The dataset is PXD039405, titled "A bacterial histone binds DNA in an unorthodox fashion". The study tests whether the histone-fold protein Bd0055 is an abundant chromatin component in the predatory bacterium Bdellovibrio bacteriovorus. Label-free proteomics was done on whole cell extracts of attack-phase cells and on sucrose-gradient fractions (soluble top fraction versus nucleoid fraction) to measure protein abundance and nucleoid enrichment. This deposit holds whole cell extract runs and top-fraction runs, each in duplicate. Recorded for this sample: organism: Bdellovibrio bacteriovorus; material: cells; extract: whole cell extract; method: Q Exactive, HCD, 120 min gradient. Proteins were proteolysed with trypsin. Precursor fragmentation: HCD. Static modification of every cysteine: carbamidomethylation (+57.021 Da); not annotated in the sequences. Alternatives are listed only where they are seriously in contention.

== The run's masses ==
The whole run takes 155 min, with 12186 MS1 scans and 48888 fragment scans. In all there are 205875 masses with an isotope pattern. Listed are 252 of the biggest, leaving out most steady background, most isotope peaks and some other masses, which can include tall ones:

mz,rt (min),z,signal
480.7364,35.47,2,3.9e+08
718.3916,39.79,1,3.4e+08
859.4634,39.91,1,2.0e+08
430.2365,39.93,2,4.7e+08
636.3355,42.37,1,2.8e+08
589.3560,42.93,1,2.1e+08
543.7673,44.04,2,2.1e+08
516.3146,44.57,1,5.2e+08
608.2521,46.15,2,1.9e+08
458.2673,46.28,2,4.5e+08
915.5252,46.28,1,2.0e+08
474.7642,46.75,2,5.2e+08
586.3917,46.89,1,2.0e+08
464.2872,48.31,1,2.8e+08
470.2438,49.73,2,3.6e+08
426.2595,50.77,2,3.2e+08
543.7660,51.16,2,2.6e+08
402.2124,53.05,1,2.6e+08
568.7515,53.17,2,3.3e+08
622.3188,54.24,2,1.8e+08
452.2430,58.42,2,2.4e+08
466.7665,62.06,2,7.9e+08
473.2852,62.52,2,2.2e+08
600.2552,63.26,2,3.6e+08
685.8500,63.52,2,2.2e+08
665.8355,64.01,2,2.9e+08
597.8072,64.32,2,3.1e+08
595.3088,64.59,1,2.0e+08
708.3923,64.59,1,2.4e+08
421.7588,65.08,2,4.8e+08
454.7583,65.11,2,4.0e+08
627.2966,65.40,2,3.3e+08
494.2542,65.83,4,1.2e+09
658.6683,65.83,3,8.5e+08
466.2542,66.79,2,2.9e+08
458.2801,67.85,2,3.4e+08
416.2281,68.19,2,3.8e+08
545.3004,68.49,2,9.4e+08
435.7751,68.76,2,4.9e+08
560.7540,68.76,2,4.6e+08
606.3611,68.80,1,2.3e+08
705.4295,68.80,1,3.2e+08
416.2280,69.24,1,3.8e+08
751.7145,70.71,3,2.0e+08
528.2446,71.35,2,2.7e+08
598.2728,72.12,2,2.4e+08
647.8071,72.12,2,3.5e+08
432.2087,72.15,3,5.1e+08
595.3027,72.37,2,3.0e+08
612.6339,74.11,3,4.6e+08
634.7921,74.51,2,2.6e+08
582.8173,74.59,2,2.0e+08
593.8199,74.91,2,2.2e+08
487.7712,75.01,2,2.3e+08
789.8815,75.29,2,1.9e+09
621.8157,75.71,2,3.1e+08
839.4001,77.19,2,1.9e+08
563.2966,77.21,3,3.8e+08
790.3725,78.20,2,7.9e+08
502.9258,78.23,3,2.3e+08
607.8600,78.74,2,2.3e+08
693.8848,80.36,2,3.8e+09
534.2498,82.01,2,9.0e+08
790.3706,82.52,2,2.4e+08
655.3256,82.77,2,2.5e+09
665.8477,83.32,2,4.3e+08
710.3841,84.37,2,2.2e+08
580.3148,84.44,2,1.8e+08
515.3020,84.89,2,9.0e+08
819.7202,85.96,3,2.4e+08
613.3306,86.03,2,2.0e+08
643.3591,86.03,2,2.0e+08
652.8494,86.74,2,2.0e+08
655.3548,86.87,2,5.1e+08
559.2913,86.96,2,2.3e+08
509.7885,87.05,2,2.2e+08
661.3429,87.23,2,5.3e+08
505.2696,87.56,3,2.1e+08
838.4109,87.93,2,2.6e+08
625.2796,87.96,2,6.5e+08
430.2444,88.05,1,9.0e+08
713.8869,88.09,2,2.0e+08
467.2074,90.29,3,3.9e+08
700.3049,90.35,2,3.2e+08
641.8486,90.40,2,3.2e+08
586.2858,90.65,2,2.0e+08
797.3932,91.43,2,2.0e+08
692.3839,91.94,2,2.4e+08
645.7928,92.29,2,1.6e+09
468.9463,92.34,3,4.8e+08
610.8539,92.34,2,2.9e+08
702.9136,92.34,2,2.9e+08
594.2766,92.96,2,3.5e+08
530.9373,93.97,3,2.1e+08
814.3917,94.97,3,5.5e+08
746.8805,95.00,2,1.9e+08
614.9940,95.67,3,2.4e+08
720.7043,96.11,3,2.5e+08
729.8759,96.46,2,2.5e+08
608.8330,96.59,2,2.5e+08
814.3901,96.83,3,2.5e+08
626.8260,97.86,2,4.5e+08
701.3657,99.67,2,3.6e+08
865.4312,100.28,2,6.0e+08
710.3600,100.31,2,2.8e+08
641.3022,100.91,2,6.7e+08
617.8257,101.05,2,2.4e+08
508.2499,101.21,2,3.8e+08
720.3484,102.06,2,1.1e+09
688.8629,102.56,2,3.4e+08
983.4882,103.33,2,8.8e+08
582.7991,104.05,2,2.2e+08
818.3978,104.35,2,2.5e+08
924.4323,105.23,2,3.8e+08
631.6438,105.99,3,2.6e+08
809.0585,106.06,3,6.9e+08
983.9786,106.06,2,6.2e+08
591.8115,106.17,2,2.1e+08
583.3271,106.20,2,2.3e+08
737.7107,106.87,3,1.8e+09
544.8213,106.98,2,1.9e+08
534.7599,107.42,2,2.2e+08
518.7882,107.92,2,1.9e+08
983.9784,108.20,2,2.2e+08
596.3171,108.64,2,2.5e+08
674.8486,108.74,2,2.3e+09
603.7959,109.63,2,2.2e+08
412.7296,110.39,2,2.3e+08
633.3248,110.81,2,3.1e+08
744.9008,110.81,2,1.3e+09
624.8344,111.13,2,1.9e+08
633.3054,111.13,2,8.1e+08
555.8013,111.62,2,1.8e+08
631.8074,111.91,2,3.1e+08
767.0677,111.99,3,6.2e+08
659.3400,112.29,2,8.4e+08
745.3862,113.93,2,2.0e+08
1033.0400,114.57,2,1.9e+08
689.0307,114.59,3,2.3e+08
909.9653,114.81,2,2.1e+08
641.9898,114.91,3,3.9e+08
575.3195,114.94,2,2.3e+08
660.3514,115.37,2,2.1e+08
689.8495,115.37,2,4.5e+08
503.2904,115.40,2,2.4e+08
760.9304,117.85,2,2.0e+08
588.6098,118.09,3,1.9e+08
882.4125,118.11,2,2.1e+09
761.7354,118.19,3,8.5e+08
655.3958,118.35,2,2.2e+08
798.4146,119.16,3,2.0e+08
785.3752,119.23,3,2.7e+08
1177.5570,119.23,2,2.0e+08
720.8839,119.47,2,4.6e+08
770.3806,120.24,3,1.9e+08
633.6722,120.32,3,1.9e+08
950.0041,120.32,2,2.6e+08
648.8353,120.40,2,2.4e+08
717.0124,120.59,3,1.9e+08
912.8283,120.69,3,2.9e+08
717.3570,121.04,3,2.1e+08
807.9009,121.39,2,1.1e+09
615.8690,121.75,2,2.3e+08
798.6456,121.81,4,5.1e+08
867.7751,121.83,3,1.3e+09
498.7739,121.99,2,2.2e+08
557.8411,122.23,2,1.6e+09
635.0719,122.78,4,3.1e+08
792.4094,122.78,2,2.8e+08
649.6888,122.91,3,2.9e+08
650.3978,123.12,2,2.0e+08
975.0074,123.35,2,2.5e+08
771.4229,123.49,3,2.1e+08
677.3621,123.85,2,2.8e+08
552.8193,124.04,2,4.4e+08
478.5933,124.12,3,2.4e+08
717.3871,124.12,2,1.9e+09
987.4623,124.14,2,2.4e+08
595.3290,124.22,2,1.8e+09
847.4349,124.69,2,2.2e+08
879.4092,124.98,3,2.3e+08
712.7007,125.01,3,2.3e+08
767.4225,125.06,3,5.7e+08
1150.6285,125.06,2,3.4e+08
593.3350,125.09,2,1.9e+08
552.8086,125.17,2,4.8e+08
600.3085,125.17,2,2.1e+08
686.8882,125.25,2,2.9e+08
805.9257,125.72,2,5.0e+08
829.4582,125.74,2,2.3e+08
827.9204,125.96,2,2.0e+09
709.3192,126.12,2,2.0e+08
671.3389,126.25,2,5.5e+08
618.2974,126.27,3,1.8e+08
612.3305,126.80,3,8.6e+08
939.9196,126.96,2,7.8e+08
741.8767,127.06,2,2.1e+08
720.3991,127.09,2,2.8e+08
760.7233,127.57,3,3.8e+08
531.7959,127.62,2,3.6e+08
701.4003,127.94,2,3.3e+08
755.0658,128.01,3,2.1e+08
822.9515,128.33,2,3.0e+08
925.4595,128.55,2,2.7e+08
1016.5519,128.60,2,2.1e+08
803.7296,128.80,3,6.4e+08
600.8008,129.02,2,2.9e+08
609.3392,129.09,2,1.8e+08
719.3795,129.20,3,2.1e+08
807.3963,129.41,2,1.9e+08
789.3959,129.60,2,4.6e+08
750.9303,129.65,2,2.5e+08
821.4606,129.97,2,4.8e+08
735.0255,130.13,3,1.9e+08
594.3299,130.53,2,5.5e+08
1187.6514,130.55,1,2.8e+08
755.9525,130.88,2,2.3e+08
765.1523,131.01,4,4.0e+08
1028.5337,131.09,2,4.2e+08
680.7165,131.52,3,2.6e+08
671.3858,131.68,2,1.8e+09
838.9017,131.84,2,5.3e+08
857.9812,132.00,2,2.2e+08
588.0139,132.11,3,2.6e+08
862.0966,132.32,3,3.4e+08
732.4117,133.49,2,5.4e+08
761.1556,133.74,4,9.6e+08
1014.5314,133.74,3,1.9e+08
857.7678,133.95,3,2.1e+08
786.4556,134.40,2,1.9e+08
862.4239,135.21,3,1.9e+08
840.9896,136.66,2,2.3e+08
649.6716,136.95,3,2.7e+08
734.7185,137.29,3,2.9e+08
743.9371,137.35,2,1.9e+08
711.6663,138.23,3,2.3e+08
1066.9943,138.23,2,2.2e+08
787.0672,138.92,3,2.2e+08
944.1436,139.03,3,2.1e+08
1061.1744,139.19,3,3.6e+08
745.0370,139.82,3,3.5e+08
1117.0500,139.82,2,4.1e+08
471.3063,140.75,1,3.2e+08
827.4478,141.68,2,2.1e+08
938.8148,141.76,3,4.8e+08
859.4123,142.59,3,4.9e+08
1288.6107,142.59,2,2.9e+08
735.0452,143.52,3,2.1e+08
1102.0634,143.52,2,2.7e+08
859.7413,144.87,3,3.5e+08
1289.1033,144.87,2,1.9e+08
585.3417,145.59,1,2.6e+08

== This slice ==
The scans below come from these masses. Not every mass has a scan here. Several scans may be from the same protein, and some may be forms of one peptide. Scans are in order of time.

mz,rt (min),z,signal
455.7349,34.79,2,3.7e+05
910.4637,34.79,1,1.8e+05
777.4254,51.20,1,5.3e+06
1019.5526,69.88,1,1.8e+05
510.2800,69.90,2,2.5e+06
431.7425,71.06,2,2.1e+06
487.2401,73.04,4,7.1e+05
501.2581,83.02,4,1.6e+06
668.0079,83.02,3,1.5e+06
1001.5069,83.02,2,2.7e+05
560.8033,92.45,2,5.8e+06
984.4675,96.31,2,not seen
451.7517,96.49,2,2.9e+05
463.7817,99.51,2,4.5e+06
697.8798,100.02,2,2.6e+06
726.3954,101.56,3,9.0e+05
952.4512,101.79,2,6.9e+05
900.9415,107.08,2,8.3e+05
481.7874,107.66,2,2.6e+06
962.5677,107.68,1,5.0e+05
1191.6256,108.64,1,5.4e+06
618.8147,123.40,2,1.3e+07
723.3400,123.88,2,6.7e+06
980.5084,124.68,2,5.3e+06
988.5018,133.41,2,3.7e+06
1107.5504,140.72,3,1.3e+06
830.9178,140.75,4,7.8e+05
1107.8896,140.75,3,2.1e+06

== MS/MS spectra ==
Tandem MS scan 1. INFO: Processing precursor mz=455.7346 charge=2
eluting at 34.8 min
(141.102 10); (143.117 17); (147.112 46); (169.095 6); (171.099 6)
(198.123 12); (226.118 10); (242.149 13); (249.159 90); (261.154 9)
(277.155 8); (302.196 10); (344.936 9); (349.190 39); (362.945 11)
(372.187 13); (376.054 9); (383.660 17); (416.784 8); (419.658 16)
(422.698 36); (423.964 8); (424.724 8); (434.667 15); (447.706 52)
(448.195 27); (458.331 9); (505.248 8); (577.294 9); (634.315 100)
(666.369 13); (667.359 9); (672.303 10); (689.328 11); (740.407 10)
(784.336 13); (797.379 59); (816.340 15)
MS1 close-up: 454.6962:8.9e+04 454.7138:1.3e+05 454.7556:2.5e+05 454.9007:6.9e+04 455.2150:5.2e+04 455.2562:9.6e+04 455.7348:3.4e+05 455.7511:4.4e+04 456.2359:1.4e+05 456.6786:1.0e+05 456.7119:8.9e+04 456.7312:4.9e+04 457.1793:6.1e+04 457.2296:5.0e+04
Likeliest peptide: IYGTSQNK, 99%
Matched peaks:
y1: 147.112
a2: 249.159
y2: 261.154
b2: 277.155
y3-NH3: 372.187
y5: 577.294
y6: 634.315
y7: 797.379

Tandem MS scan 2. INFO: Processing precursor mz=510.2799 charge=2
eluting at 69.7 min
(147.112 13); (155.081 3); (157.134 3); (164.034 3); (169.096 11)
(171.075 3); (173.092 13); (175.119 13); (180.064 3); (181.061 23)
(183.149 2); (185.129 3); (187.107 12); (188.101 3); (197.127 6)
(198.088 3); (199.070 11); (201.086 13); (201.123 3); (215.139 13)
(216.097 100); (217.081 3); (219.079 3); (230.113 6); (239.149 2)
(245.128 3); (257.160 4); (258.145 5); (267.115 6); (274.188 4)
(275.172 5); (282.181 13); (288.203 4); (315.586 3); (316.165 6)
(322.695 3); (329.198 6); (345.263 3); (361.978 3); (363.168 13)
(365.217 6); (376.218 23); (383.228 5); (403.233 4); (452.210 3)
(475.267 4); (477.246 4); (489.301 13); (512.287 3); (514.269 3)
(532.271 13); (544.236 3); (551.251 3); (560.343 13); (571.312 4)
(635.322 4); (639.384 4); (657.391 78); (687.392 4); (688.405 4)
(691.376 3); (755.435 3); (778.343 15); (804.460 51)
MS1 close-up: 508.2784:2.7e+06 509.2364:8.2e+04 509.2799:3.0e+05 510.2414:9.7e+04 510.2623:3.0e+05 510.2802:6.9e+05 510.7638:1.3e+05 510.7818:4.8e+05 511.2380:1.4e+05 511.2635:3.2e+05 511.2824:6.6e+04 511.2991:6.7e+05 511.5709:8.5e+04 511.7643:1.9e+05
Likeliest peptide: SQFPALTQK, 99%
Matched peaks:
y1: 147.112
int. AL-CO: 157.134
int. PA: 169.096
int. AL: 185.129
a2: 188.101
int. LT-H2O: 197.127
b2-H2O: 198.088
b2-NH3: 199.070
int. LT: 215.139
b2: 216.097
int. TQ: 230.113
int. FP: 245.128
y2-H2O: 257.160
y2-NH3: 258.145
y2: 275.172
int. PAL: 282.181
int. FPA: 316.165
y6²⁺: 329.198
b3: 363.168
y3: 376.218
int. PALT: 383.228
y4: 489.301
y5: 560.343
y6-H2O: 639.384
y6: 657.391
y7: 804.460

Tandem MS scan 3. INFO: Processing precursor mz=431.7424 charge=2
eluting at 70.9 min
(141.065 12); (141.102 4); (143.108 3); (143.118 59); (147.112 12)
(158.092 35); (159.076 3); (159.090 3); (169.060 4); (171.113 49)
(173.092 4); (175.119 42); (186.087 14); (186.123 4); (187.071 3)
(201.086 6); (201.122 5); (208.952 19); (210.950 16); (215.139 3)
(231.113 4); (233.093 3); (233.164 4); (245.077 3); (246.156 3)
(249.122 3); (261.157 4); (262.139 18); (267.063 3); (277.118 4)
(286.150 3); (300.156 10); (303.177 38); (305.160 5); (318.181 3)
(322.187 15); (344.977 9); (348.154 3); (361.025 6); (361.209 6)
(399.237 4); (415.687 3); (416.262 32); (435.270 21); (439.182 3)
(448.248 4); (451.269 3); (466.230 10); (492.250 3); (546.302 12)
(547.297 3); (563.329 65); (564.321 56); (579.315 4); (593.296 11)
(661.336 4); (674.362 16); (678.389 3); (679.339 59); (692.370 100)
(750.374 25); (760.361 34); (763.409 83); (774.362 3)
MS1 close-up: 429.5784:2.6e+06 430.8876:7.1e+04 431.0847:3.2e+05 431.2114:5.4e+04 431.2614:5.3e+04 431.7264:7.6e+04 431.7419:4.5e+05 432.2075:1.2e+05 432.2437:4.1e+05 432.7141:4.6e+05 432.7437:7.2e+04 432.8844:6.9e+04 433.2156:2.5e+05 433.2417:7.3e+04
Likeliest peptide: VAEFLGAR, 99%
Matched peaks:
a2: 143.118
y1-NH3: 158.092
b2: 171.113
int. AE-CO: 173.092
y1: 175.119
int. AE: 201.086
y2: 246.156
int. EF-CO: 249.122
int. EF: 277.118
y3-NH3: 286.150
b3: 300.156
y3: 303.177
int. FLG: 318.181
int. AEF: 348.154
y4-NH3: 399.237
y4: 416.262
y5-NH3: 546.302
y5: 563.329
y6-H2O: 674.362
y6: 692.370
y7: 763.409

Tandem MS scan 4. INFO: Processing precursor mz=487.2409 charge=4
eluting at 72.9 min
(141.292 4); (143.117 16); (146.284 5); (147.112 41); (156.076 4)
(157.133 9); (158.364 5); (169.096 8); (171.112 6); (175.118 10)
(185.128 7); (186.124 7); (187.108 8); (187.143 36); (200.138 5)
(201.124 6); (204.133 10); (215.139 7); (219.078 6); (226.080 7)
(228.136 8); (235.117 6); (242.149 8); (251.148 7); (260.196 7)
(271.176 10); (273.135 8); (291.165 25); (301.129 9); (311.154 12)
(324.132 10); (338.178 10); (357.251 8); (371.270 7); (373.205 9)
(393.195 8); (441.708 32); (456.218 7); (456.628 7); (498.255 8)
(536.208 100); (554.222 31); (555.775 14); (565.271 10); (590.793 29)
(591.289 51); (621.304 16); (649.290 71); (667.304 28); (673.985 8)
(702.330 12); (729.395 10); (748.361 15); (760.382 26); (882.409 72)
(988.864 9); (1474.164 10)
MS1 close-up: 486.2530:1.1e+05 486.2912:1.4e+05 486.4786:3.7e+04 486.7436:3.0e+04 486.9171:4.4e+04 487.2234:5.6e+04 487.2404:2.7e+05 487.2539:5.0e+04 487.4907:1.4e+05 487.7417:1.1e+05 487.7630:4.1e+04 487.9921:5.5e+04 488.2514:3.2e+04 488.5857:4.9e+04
Likeliest peptide: ETAHDIVAGGIYQHYSGK, 99%
Matched peaks:
int. VA-CO: 143.117
y1: 147.112
int. VA: 171.112
y2-H2O: 186.124
y2-NH3: 187.108
y2: 204.133
int. VAG: 228.136
int. HY-CO: 273.135
y3: 291.165
int. HY: 301.129
int. AHD: 324.132
y7²⁺: 441.708
y8²⁺: 498.255
b5-H2O: 536.208
b5: 554.222
y11²⁺: 590.793
y5: 591.289
b6-H2O: 649.290
b6: 667.304
y6-NH3: 702.330
b7-H2O: 748.361
y7: 882.409

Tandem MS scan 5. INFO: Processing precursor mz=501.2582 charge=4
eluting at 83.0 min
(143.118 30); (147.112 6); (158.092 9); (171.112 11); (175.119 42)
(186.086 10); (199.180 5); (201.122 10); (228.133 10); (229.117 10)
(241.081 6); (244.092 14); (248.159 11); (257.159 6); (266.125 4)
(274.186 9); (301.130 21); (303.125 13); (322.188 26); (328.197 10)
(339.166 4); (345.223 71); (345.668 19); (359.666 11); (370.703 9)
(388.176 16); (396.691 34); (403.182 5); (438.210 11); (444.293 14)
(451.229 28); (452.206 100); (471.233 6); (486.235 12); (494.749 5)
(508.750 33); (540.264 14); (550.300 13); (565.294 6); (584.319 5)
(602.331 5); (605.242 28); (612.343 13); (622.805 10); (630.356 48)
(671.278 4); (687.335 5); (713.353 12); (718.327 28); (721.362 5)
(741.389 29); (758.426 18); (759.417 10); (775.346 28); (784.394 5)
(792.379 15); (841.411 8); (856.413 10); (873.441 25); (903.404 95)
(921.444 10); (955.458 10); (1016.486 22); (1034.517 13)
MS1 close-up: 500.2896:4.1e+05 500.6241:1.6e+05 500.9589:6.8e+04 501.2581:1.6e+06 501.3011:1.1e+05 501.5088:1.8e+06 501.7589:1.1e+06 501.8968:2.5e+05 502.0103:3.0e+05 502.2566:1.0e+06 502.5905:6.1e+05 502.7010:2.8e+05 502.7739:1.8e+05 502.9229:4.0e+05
Likeliest peptide: GAHHSDIGQILDQEGVAVR, 99%
Matched peaks:
y1-NH3: 158.092
y1: 175.119
int. GQ: 186.086
int. DI-CO: 201.122
int. GVA: 228.133
int. DI: 229.117
int. DQ: 244.092
y2-NH3: 257.159
b3: 266.125
y2: 274.186
b6²⁺: 303.125
y3-NH3: 328.197
y3: 345.223
b7²⁺: 359.666
y7-H2O²⁺: 370.703
b8²⁺: 388.176
b4: 403.182
y4: 444.293
b9²⁺: 452.206
b10²⁺: 508.750
b11²⁺: 565.294
b6: 605.242
y6-H2O: 612.343
b12²⁺: 622.805
y6: 630.356
b7: 718.327
y7-NH3: 741.389
b8: 775.346
y8-NH3: 856.413
y8: 873.441
b9: 903.404
b10: 1016.486
Further peaks fit a co-eluting peptide: AVYHLEAGNVEFR/3 at m/z 502.26, with b2 171.112, y2 322.188, y3 451.229, b4 471.233, y4 550.300, b5 584.319, y6 721.362, b7 784.394, y8 921.444, b9 955.458

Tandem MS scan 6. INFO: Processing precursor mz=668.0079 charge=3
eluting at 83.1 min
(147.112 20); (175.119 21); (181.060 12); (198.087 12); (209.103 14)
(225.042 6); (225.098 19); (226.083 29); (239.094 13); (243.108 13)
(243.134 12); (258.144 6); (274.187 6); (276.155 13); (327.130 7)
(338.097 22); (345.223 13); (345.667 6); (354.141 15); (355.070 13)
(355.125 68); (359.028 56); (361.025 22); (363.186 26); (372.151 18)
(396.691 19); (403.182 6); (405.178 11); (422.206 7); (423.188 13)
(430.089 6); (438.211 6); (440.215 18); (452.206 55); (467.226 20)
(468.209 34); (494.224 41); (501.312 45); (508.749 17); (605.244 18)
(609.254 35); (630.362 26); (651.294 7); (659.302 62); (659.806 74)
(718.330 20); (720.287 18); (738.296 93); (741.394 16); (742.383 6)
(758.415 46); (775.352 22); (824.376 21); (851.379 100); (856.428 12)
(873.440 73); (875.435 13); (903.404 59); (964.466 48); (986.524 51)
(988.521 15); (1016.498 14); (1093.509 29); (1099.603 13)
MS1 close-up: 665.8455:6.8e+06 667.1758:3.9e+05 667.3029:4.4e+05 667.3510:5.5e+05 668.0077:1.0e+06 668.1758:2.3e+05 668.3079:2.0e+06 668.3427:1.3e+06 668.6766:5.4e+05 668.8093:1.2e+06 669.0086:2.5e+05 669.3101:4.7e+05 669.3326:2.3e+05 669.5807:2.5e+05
The same neutral mass as scan 5, in a different charge state and at about the same time. The peaks in common include that scan's b9²⁺, b10, b10²⁺, y1, y2, y3, y6 and y8.
Likeliest peptide: GAHHSDIGQILDQEGVAVR, 99%
Matched peaks:
y1: 175.119
y2: 274.187
y3: 345.223
b4: 403.182
b9²⁺: 452.206
y5: 501.312
b10²⁺: 508.749
b6: 605.244
y6: 630.362
b7: 718.330
y7-NH3: 741.394
y7: 758.415
b8: 775.352
y8-NH3: 856.428
y8: 873.440
b9: 903.404
y9: 986.524
b10: 1016.498
y10: 1099.603
Further peaks fit a co-eluting peptide: QNELIEDMSEK/2 at m/z 668.31, with y1 147.112, b2 243.108, y2 276.155, y3 363.186, b3 372.151, y4 494.224, y5 609.254, y6 738.296, y7 851.379, y8 964.466, y9 1093.509

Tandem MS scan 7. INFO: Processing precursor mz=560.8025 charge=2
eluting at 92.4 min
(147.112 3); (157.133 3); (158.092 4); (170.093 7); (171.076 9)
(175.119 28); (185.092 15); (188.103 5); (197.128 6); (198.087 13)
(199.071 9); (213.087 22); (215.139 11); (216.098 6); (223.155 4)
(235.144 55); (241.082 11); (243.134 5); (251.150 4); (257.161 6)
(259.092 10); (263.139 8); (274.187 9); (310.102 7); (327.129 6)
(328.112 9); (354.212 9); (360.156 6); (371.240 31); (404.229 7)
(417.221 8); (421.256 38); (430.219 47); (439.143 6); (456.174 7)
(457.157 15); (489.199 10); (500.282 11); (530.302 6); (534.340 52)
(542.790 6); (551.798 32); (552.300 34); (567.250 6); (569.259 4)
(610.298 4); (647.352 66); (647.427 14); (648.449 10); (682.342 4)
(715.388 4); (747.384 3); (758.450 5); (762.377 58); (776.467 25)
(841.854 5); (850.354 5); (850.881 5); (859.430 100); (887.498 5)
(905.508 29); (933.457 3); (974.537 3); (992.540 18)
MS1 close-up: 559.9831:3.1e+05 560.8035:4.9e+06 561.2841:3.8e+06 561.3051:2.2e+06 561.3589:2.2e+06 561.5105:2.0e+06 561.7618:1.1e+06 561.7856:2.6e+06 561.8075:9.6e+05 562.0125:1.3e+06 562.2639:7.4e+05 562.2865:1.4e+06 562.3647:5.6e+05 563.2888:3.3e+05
Likeliest peptide: QSEEIIFVR, 99%
Matched peaks:
y1-NH3: 158.092
y1: 175.119
a2: 188.103
b2-H2O: 198.087
b2-NH3: 199.071
b2: 216.098
y2-NH3: 257.161
y2: 274.187
b3-H2O: 327.129
b3-NH3: 328.112
y3-NH3: 404.229
y3: 421.256
b4-H2O: 456.174
b4-NH3: 457.157
y4: 534.340
precursor-H2O²⁺: 551.798
precursor-H2O²⁺ 13C: 552.300
b5-H2O: 569.259
y5: 647.427
b6-H2O: 682.342
y6-H2O: 758.450
y6: 776.467
y7-H2O: 887.498
y7: 905.508
y8-H2O: 974.537
y8: 992.540

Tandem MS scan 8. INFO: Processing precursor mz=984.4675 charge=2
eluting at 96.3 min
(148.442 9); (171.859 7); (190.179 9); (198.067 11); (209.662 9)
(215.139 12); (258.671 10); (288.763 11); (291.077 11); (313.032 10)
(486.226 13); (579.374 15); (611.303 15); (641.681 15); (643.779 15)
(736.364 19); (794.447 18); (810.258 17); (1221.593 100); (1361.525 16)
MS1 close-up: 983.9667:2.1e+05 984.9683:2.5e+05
Likeliest peptide: EILDQM[Oxidation]PPYQGGGSMISK isolated at M+1, 60%
Matched peaks:
a2: 215.139
y12²⁺: 611.303
y8: 736.364
y12: 1221.593

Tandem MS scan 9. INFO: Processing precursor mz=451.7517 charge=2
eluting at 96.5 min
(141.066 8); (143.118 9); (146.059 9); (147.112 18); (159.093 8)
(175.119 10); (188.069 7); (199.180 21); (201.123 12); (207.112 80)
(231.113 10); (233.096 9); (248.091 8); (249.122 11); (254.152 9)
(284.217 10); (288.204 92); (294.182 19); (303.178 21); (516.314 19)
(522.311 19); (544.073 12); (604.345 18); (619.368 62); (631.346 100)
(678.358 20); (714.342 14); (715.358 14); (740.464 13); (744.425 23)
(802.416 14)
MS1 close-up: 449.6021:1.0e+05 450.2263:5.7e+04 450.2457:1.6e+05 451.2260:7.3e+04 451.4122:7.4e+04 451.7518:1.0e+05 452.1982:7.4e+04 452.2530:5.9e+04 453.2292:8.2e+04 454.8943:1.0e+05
Likeliest peptide: SAIDEVIR, 99%
Matched peaks:
b2-H2O: 141.066
y1: 175.119
b3-H2O: 254.152
y2: 288.204
y4: 516.314
y5: 631.346
y6: 744.425

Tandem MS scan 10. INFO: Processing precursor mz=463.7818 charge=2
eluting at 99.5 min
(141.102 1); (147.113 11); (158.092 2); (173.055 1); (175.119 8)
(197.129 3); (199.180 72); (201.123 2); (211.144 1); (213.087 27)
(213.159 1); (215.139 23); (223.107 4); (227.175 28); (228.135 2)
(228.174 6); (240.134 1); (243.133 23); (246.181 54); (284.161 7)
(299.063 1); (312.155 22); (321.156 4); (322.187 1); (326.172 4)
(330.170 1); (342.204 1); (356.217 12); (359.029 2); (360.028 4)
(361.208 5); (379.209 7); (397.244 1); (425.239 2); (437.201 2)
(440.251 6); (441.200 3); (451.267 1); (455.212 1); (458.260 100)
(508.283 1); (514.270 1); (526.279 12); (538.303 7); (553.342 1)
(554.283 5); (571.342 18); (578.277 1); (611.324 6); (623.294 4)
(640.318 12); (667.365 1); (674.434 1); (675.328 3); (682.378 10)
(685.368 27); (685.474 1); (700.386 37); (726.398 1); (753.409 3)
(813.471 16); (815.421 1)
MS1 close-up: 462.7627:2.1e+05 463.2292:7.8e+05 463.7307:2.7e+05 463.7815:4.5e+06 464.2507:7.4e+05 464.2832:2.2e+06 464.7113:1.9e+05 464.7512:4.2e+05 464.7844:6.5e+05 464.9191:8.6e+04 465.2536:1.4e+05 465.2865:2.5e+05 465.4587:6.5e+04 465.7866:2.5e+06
Likeliest peptide: LLEIPDVK, 99%
Matched peaks:
y1: 147.113
a2: 199.180
int. IP: 211.144
int. PD: 213.087
int. LE-CO: 215.139
b2: 227.175
int. LE: 243.133
y2: 246.181
int. PDV: 312.155
int. IPD: 326.172
b3: 356.217
y3: 361.208
int. IPDV: 425.239
y4-H2O: 440.251
int. EIPD: 455.212
y4: 458.260
y5: 571.342
y6-H2O: 682.378
y6: 700.386
y7: 813.471

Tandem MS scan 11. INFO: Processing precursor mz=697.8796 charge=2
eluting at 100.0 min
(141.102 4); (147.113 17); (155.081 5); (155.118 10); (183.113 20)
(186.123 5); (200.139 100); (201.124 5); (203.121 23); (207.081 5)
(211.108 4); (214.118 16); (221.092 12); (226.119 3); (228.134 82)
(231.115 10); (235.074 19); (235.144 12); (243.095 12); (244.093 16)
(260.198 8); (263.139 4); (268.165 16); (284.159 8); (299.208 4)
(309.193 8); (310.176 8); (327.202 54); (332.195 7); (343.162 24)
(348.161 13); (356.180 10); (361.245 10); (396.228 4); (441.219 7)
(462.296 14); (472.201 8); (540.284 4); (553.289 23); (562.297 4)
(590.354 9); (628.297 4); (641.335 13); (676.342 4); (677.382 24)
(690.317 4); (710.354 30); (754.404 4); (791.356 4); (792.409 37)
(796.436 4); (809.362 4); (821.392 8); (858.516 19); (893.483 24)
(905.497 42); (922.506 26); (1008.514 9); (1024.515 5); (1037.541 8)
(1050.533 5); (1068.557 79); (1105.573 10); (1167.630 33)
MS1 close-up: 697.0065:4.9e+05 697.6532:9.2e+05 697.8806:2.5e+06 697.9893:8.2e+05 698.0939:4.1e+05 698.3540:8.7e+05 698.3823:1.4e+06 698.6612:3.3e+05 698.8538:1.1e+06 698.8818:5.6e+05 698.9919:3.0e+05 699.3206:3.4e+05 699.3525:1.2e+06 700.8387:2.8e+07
Likeliest peptide: NLVYLDSGATTLK, 99%
Matched peaks:
y1: 147.113
a2: 200.139
b2-NH3: 211.108
b2: 228.134
int. VY-CO: 235.144
y2: 260.198
int. VY: 263.139
a3: 299.208
b3-H2O: 309.193
b3-NH3: 310.176
b3: 327.202
y3: 361.245
y4: 462.296
y6: 590.354
y7: 677.382
y8: 792.409
y9: 905.497
y10-H2O: 1050.533
y10: 1068.557
y11: 1167.630

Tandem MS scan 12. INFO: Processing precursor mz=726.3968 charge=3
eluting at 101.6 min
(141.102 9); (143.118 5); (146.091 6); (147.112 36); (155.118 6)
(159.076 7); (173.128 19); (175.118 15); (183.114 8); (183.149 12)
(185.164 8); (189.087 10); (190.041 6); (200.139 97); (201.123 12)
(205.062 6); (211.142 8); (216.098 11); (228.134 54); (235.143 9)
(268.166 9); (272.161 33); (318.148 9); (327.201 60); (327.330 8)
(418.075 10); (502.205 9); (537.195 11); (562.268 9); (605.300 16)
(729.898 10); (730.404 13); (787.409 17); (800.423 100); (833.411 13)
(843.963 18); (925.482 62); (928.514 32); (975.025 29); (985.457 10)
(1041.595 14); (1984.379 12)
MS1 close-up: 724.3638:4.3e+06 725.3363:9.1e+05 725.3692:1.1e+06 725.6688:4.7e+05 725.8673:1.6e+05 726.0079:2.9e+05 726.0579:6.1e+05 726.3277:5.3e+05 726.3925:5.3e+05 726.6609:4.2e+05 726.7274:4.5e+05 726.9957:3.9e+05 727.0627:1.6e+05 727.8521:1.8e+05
Likeliest peptide: NLVYLDSGATTLKPQSVVDR isolated at M+1, 90%
Matched peaks:
y1: 175.118
a2: 200.139
int. QS: 216.098
b2: 228.134
b3: 327.201
y14²⁺: 729.898
y14²⁺ 13C: 730.404
y15²⁺: 787.409
y7: 800.423
y16²⁺: 843.963
y17²⁺: 925.482
y8: 928.514
y18²⁺: 975.025
y9: 1041.595

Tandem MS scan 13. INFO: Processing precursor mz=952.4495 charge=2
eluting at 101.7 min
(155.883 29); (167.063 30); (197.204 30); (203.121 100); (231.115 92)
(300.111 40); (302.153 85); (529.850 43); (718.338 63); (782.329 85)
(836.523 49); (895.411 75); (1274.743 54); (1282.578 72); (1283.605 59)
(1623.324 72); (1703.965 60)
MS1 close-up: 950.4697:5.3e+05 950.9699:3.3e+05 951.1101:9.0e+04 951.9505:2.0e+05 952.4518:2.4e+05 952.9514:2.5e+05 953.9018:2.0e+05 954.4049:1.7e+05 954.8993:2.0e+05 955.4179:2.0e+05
Likeliest peptide: MVAFTASSNVLGTNTDM[Oxidation]K isolated at M+1, 90%
Matched peaks:
a2: 203.121
b2: 231.115
b3: 302.153
y7: 782.329
y8: 895.411
y12: 1282.578

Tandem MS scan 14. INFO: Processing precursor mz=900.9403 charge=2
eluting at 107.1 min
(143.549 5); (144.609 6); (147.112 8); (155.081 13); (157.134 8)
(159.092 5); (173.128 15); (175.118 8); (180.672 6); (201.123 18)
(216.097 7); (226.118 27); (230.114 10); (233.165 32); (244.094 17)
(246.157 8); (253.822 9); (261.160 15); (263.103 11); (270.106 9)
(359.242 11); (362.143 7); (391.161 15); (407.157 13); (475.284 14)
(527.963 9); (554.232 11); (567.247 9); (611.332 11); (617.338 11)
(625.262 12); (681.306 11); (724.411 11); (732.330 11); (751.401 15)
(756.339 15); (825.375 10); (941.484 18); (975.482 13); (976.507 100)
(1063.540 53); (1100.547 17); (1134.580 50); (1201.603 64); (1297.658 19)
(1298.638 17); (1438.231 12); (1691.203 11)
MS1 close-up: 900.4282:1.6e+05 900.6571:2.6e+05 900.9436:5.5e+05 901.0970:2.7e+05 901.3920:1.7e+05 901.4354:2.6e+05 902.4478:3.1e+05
Likeliest peptide: IFDQYASPQFETQVK, 99%
Matched peaks:
y1: 147.112
a2: 233.165
b2: 261.160
int. FDQ: 391.161
int. DQY: 407.157
y4: 475.284
y6: 751.401
b7: 825.375
y8: 976.507
y9: 1063.540
y10: 1134.580
y11: 1297.658

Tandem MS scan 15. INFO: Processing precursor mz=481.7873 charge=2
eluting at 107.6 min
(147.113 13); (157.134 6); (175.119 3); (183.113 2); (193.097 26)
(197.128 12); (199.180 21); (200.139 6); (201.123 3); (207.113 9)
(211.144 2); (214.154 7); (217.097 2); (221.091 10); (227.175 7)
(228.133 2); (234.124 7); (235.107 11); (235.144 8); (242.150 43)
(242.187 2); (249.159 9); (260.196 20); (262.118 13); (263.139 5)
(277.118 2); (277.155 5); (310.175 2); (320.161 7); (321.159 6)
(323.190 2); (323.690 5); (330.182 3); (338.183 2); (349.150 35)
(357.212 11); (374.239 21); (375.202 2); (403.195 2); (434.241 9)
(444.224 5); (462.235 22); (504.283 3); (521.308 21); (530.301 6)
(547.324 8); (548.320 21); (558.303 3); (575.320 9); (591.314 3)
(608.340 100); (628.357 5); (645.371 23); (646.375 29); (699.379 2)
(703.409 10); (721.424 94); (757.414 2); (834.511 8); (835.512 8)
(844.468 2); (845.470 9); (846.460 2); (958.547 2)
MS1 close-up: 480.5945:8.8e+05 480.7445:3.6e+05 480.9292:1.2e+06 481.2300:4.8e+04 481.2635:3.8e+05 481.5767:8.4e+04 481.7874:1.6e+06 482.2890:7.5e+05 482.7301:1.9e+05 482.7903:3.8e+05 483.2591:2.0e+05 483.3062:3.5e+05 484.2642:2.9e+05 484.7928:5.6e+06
Likeliest peptide: GAILSFNLK, 99%
Matched peaks:
y1: 147.113
int. LS-H2O: 183.113
int. IL-CO: 199.180
int. NL-CO: 200.139
int. LS: 201.123
int. SF-CO: 207.113
a3: 214.154
int. SF-H2O: 217.097
int. IL: 227.175
int. NL: 228.133
int. FN-CO: 234.124
int. SF: 235.107
b3: 242.150
y2-H2O: 242.187
y2: 260.196
int. FN: 262.118
int. SFN: 349.150
y3-NH3: 357.212
y3: 374.239
int. FNL: 375.202
int. LSFN: 462.235
y4-NH3: 504.283
y4: 521.308
y5-NH3: 591.314
y5: 608.340
y6-H2O: 703.409
y6: 721.424
y7: 834.511
y7 13C: 835.512
Further peaks fit a co-eluting peptide: GYVYIAQPPLYR/3 at m/z 480.59, with y1 175.119, b2 221.091, b3 320.161, y2 338.183, y4 548.320, y5 645.371, y7 844.468

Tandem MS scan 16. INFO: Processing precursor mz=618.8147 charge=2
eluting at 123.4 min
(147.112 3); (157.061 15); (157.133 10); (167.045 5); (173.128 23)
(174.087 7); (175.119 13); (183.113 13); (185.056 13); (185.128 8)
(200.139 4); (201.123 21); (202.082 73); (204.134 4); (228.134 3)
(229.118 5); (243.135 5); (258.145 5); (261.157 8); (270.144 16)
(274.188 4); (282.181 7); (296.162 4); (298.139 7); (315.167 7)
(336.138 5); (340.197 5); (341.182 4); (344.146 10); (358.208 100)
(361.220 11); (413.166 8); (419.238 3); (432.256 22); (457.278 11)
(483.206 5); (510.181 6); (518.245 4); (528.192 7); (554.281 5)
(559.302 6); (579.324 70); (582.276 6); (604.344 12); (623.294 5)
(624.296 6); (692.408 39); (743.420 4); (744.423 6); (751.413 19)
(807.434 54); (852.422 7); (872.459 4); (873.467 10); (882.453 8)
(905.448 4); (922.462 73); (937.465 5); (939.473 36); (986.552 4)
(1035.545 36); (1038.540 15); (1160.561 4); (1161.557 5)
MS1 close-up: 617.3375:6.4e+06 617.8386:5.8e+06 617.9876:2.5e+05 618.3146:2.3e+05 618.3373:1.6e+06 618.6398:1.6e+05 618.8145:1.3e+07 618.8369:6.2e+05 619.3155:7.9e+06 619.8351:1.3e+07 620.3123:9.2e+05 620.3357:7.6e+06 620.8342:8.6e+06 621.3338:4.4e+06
Likeliest peptide: SNLDDIFASVR, 99%
Matched peaks:
a2: 174.087
y1: 175.119
b2-NH3: 185.056
int. NL-CO: 200.139
int. LD-CO: 201.123
b2: 202.082
int. NL: 228.134
int. LD: 229.118
int. ASV: 258.145
y2: 274.188
b3-NH3: 298.139
b3: 315.167
int. LDD: 344.146
y3: 361.220
b4-NH3: 413.166
y4: 432.256
b5-NH3: 528.192
y5: 579.324
y6: 692.408
y7: 807.434
y8: 922.462
y9: 1035.545

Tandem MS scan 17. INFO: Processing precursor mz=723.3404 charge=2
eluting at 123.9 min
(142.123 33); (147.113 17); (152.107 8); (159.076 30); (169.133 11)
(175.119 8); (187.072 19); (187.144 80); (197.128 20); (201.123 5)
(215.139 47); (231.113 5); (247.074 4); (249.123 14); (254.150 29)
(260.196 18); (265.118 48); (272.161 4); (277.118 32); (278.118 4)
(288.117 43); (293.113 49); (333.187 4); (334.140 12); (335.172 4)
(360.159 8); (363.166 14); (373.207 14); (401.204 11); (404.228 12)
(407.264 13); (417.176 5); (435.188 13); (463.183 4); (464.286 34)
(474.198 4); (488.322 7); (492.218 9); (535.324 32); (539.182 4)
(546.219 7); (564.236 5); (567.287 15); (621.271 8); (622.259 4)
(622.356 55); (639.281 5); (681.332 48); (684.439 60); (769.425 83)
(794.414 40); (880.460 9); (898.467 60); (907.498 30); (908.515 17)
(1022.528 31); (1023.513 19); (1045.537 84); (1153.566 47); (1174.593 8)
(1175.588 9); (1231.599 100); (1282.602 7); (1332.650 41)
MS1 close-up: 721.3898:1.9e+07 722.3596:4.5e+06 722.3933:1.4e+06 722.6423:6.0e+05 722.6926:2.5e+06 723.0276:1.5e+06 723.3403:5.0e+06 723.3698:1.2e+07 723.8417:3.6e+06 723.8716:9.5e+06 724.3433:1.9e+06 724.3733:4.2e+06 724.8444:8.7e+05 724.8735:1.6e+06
Likeliest peptide: YEMDLLNYATGR, 99%
Matched peaks:
y1: 175.119
a2: 265.118
b2: 293.113
y3: 333.187
int. MDL: 360.159
y4: 404.228
b4: 539.182
y5: 567.287
y6: 681.332
y7: 794.414
y8: 907.498
y9: 1022.528
y10: 1153.566
y11: 1282.602
Further peaks fit a co-eluting peptide: ITGEFEFSAGFIK/2 at m/z 723.37, with y1 147.113, b2 215.139, y2 260.196, b3 272.161, b4 401.204, y3 407.264, y4 464.286, y5 535.324, y6 622.356, y7 769.425, y8 898.467, y9 1045.537, y11 1231.599, y12 1332.650

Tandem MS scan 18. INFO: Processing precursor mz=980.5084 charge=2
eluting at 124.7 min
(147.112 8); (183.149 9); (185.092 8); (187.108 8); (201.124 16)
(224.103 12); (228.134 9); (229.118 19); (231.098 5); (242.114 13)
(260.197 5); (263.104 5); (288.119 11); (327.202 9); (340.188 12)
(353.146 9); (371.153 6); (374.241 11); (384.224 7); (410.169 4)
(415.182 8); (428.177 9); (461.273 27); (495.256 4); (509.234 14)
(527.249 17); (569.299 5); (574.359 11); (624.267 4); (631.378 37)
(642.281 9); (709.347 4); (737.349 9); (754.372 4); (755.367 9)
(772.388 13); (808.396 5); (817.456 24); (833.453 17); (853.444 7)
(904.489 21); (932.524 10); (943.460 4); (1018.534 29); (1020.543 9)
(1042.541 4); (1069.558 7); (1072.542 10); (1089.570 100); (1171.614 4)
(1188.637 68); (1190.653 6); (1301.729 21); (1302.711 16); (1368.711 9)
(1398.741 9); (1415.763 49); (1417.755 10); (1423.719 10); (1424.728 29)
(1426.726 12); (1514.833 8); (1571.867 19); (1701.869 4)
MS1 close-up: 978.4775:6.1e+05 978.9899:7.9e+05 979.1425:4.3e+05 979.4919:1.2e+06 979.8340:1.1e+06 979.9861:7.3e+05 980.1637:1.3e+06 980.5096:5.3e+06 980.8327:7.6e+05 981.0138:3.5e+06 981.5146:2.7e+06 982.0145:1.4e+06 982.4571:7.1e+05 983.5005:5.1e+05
Likeliest peptide: GTTEGVNLVANSWGLSNLK, 99%
Matched peaks:
y1: 147.112
int. LS: 201.124
int. NL: 228.134
int. TE: 231.098
b3-H2O: 242.114
y2: 260.197
int. TEG: 288.119
int. VNL: 327.202
b4-H2O: 371.153
y3: 374.241
int. GVNL: 384.224
b5-H2O: 428.177
y4: 461.273
b6-H2O: 527.249
y5: 574.359
y6: 631.378
b8-H2O: 754.372
b8: 772.388
y7: 817.456
b9-H2O: 853.444
y8: 904.489
y9: 1018.534
y10-NH3: 1072.542
y10: 1089.570
y11-NH3: 1171.614
y11: 1188.637
y12: 1301.729
y13-NH3: 1398.741
y13: 1415.763
y14: 1514.833
y15: 1571.867

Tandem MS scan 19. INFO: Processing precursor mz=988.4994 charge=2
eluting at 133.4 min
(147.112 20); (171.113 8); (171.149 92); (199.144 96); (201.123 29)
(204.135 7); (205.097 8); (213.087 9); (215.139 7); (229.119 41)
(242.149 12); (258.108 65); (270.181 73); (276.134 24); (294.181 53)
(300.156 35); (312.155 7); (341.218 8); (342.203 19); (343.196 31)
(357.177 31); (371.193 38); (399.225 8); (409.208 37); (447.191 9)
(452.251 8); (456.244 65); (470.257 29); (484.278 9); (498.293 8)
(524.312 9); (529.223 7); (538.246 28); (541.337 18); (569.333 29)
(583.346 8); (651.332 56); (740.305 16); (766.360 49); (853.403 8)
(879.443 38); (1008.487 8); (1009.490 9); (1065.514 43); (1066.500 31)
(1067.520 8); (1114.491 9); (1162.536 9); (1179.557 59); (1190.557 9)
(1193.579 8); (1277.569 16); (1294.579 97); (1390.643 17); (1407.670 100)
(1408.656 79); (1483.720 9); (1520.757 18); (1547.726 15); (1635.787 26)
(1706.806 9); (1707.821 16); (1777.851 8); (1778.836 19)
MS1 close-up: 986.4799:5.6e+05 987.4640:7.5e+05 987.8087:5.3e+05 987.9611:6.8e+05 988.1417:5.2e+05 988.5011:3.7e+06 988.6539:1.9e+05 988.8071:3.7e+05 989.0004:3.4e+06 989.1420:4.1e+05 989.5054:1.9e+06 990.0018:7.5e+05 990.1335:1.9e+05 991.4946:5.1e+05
Likeliest peptide: VVAADILDNGELDLEDFK, 99%
Matched peaks:
y1: 147.112
int. VA: 171.113
a2: 171.149
b2: 199.144
int. DI-CO: 201.123
int. DI: 229.119
int. VAA: 242.149
int. AAD: 258.108
b3: 270.181
y2: 294.181
int. ADI: 300.156
b4: 341.218
int. DIL: 342.203
int. VAAD: 357.177
int. AADI: 371.193
y3: 409.208
b5: 456.244
y4: 538.246
a6: 541.337
b6: 569.333
y5: 651.332
y6: 766.360
y7: 879.443
y8: 1008.487
y8 13C: 1009.490
y9: 1065.514
y10-NH3: 1162.536
y10: 1179.557
y11-NH3: 1277.569
y11: 1294.579
y12-NH3: 1390.643
y12: 1407.670
y13: 1520.757
y14: 1635.787
y15: 1706.806
y15 13C: 1707.821
y16: 1777.851

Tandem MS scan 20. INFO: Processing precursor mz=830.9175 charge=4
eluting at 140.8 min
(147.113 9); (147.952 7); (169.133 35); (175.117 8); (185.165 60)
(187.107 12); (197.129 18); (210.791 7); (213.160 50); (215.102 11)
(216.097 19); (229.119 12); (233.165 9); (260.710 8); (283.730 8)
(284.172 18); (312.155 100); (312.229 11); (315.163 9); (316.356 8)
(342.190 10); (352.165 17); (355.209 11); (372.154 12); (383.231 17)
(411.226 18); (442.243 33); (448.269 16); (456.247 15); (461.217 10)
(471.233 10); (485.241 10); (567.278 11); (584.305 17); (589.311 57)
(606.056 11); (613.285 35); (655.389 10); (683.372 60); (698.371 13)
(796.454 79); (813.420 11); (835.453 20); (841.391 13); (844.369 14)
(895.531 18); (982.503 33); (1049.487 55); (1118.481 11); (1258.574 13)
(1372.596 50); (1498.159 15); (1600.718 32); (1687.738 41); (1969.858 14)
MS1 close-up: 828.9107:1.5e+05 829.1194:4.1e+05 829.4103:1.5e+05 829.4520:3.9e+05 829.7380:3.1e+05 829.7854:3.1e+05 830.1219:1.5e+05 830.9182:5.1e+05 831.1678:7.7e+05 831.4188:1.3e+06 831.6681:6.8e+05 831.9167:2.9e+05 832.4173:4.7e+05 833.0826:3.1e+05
Likeliest peptide: VLVDGAQIVSQLPVDVSDIDCDFFVFSAHK, 99%
Matched peaks:
y1: 147.113
int. PV-CO: 169.133
a2: 185.165
int. VS: 187.107
int. PV: 197.129
b2: 213.160
int. VD: 215.102
int. SQ: 216.097
int. DI: 229.119
y2: 284.172
int. PVD: 312.155
b3: 312.229
y3: 355.209
int. DGAQ: 372.154
int. PVDV: 411.226
y4: 442.243
y5: 589.311
int. PVDVSD: 613.285
b7: 683.372
b8: 796.454
y7: 835.453
y14²⁺: 844.369
b9: 895.531
y8: 982.503
y18²⁺: 1049.487
y11: 1372.596
y13: 1600.718
y14: 1687.738

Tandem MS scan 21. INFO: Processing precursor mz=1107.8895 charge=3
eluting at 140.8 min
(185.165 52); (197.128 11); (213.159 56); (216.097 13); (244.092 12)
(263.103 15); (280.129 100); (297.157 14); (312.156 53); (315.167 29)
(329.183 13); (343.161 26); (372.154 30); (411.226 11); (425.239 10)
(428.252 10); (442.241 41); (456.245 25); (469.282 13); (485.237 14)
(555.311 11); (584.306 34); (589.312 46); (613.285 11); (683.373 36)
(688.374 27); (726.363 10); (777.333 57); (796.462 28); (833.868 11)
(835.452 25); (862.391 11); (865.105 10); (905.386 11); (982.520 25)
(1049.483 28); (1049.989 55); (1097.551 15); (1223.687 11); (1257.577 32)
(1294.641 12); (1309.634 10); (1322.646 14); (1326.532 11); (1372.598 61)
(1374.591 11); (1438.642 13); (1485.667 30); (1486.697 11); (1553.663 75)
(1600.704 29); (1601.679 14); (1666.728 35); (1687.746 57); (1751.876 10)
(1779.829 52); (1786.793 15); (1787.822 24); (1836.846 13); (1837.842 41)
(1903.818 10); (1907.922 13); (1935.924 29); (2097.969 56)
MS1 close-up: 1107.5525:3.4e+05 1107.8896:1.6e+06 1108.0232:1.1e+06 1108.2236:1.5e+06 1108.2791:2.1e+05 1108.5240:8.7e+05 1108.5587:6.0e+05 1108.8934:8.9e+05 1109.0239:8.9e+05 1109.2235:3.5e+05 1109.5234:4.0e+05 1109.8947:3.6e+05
Likeliest peptide: VLVDGAQIVSQLPVDVSDIDCDFFVFSAHK isolated at M+1, 99%
Matched peaks:
a2: 185.165
int. PV: 197.128
b2: 213.159
int. SQ: 216.097
int. DGA: 244.092
int. DF: 263.103
int. VSQ-H2O: 297.157
int. PVD: 312.156
int. VSQ: 315.167
int. SQL: 329.183
int. VDGA: 343.161
int. DGAQ: 372.154
int. PVDV: 411.226
int. LPVD: 425.239
int. QIVS: 428.252
y4: 442.241
b6: 555.311
y5: 589.312
int. PVDVSD: 613.285
b7: 683.373
y6: 688.374
b8: 796.462
y7: 835.452
y8: 982.520
y18²⁺: 1049.483
y18²⁺ 13C: 1049.989
y9: 1097.551
b12: 1223.687
y10: 1257.577
y11: 1372.598
y12: 1485.667
y13: 1600.704
y14: 1687.746
y15: 1786.793
y18: 2097.969

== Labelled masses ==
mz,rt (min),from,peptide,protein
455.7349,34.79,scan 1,IYGTSQNK,csdB
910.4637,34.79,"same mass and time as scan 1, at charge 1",IYGTSQNK,csdB
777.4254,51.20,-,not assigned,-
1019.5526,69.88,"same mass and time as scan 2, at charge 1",SQFPALTQK,csdB
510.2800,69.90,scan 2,SQFPALTQK,csdB
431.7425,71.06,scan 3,VAEFLGAR,csdB
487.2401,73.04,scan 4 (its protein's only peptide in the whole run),ETAHDIVAGGIYQHYSGK,DUF1653 domain-containing protein (Q6MQA6) (rests on one peptide)
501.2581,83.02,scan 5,GAHHSDIGQILDQEGVAVR,csdB
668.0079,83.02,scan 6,GAHHSDIGQILDQEGVAVR,csdB
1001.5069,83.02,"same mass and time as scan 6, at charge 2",GAHHSDIGQILDQEGVAVR,csdB
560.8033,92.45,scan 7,QSEEIIFVR,csdB
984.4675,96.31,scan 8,EILDQM[Oxidation]PPYQGGGSMISK isolated at M+1 (uncertain),"csdB, if the peptide is right"
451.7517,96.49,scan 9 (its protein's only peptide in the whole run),SAIDEVIR,Hypothetical abductin-like protein (Q6MKL6) (rests on one peptide)
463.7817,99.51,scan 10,LLEIPDVK,csdB
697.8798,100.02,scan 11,NLVYLDSGATTLK,csdB
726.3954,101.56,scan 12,NLVYLDSGATTLKPQSVVDR isolated at M+1,csdB
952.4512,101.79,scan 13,MVAFTASSNVLGTNTDM[Oxidation]K isolated at M+1,csdB
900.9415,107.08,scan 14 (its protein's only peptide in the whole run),IFDQYASPQFETQVK,Lipoprotein (Q6MM06) (rests on one peptide)
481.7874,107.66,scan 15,GAILSFNLK,csdB
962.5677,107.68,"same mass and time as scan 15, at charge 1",GAILSFNLK,csdB
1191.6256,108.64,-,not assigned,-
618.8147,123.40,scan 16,SNLDDIFASVR,csdB
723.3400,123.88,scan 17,YEMDLLNYATGR,csdB
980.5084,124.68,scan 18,GTTEGVNLVANSWGLSNLK,csdB
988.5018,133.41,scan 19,VVAADILDNGELDLEDFK,csdB
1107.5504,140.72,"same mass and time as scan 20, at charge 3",VLVDGAQIVSQLPVDVSDIDCDFFVFSAHK,csdB
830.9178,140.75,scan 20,VLVDGAQIVSQLPVDVSDIDCDFFVFSAHK,csdB
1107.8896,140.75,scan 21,VLVDGAQIVSQLPVDVSDIDCDFFVFSAHK isolated at M+1,csdB

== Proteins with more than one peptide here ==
- Scans 1, 2, 3, 5, 6, 7, 10, 11, 12, 13, 15, 16, 17, 18, 19, 20 and 21: 15 peptides of Cysteine desulfurase (csdB, Q6MRA3). These scans cover residues 2-21, 26-45, 79-114, 144-161, 170-187, 200-229 and 307-362 of its 409 residues. Scan 8 may belong here too.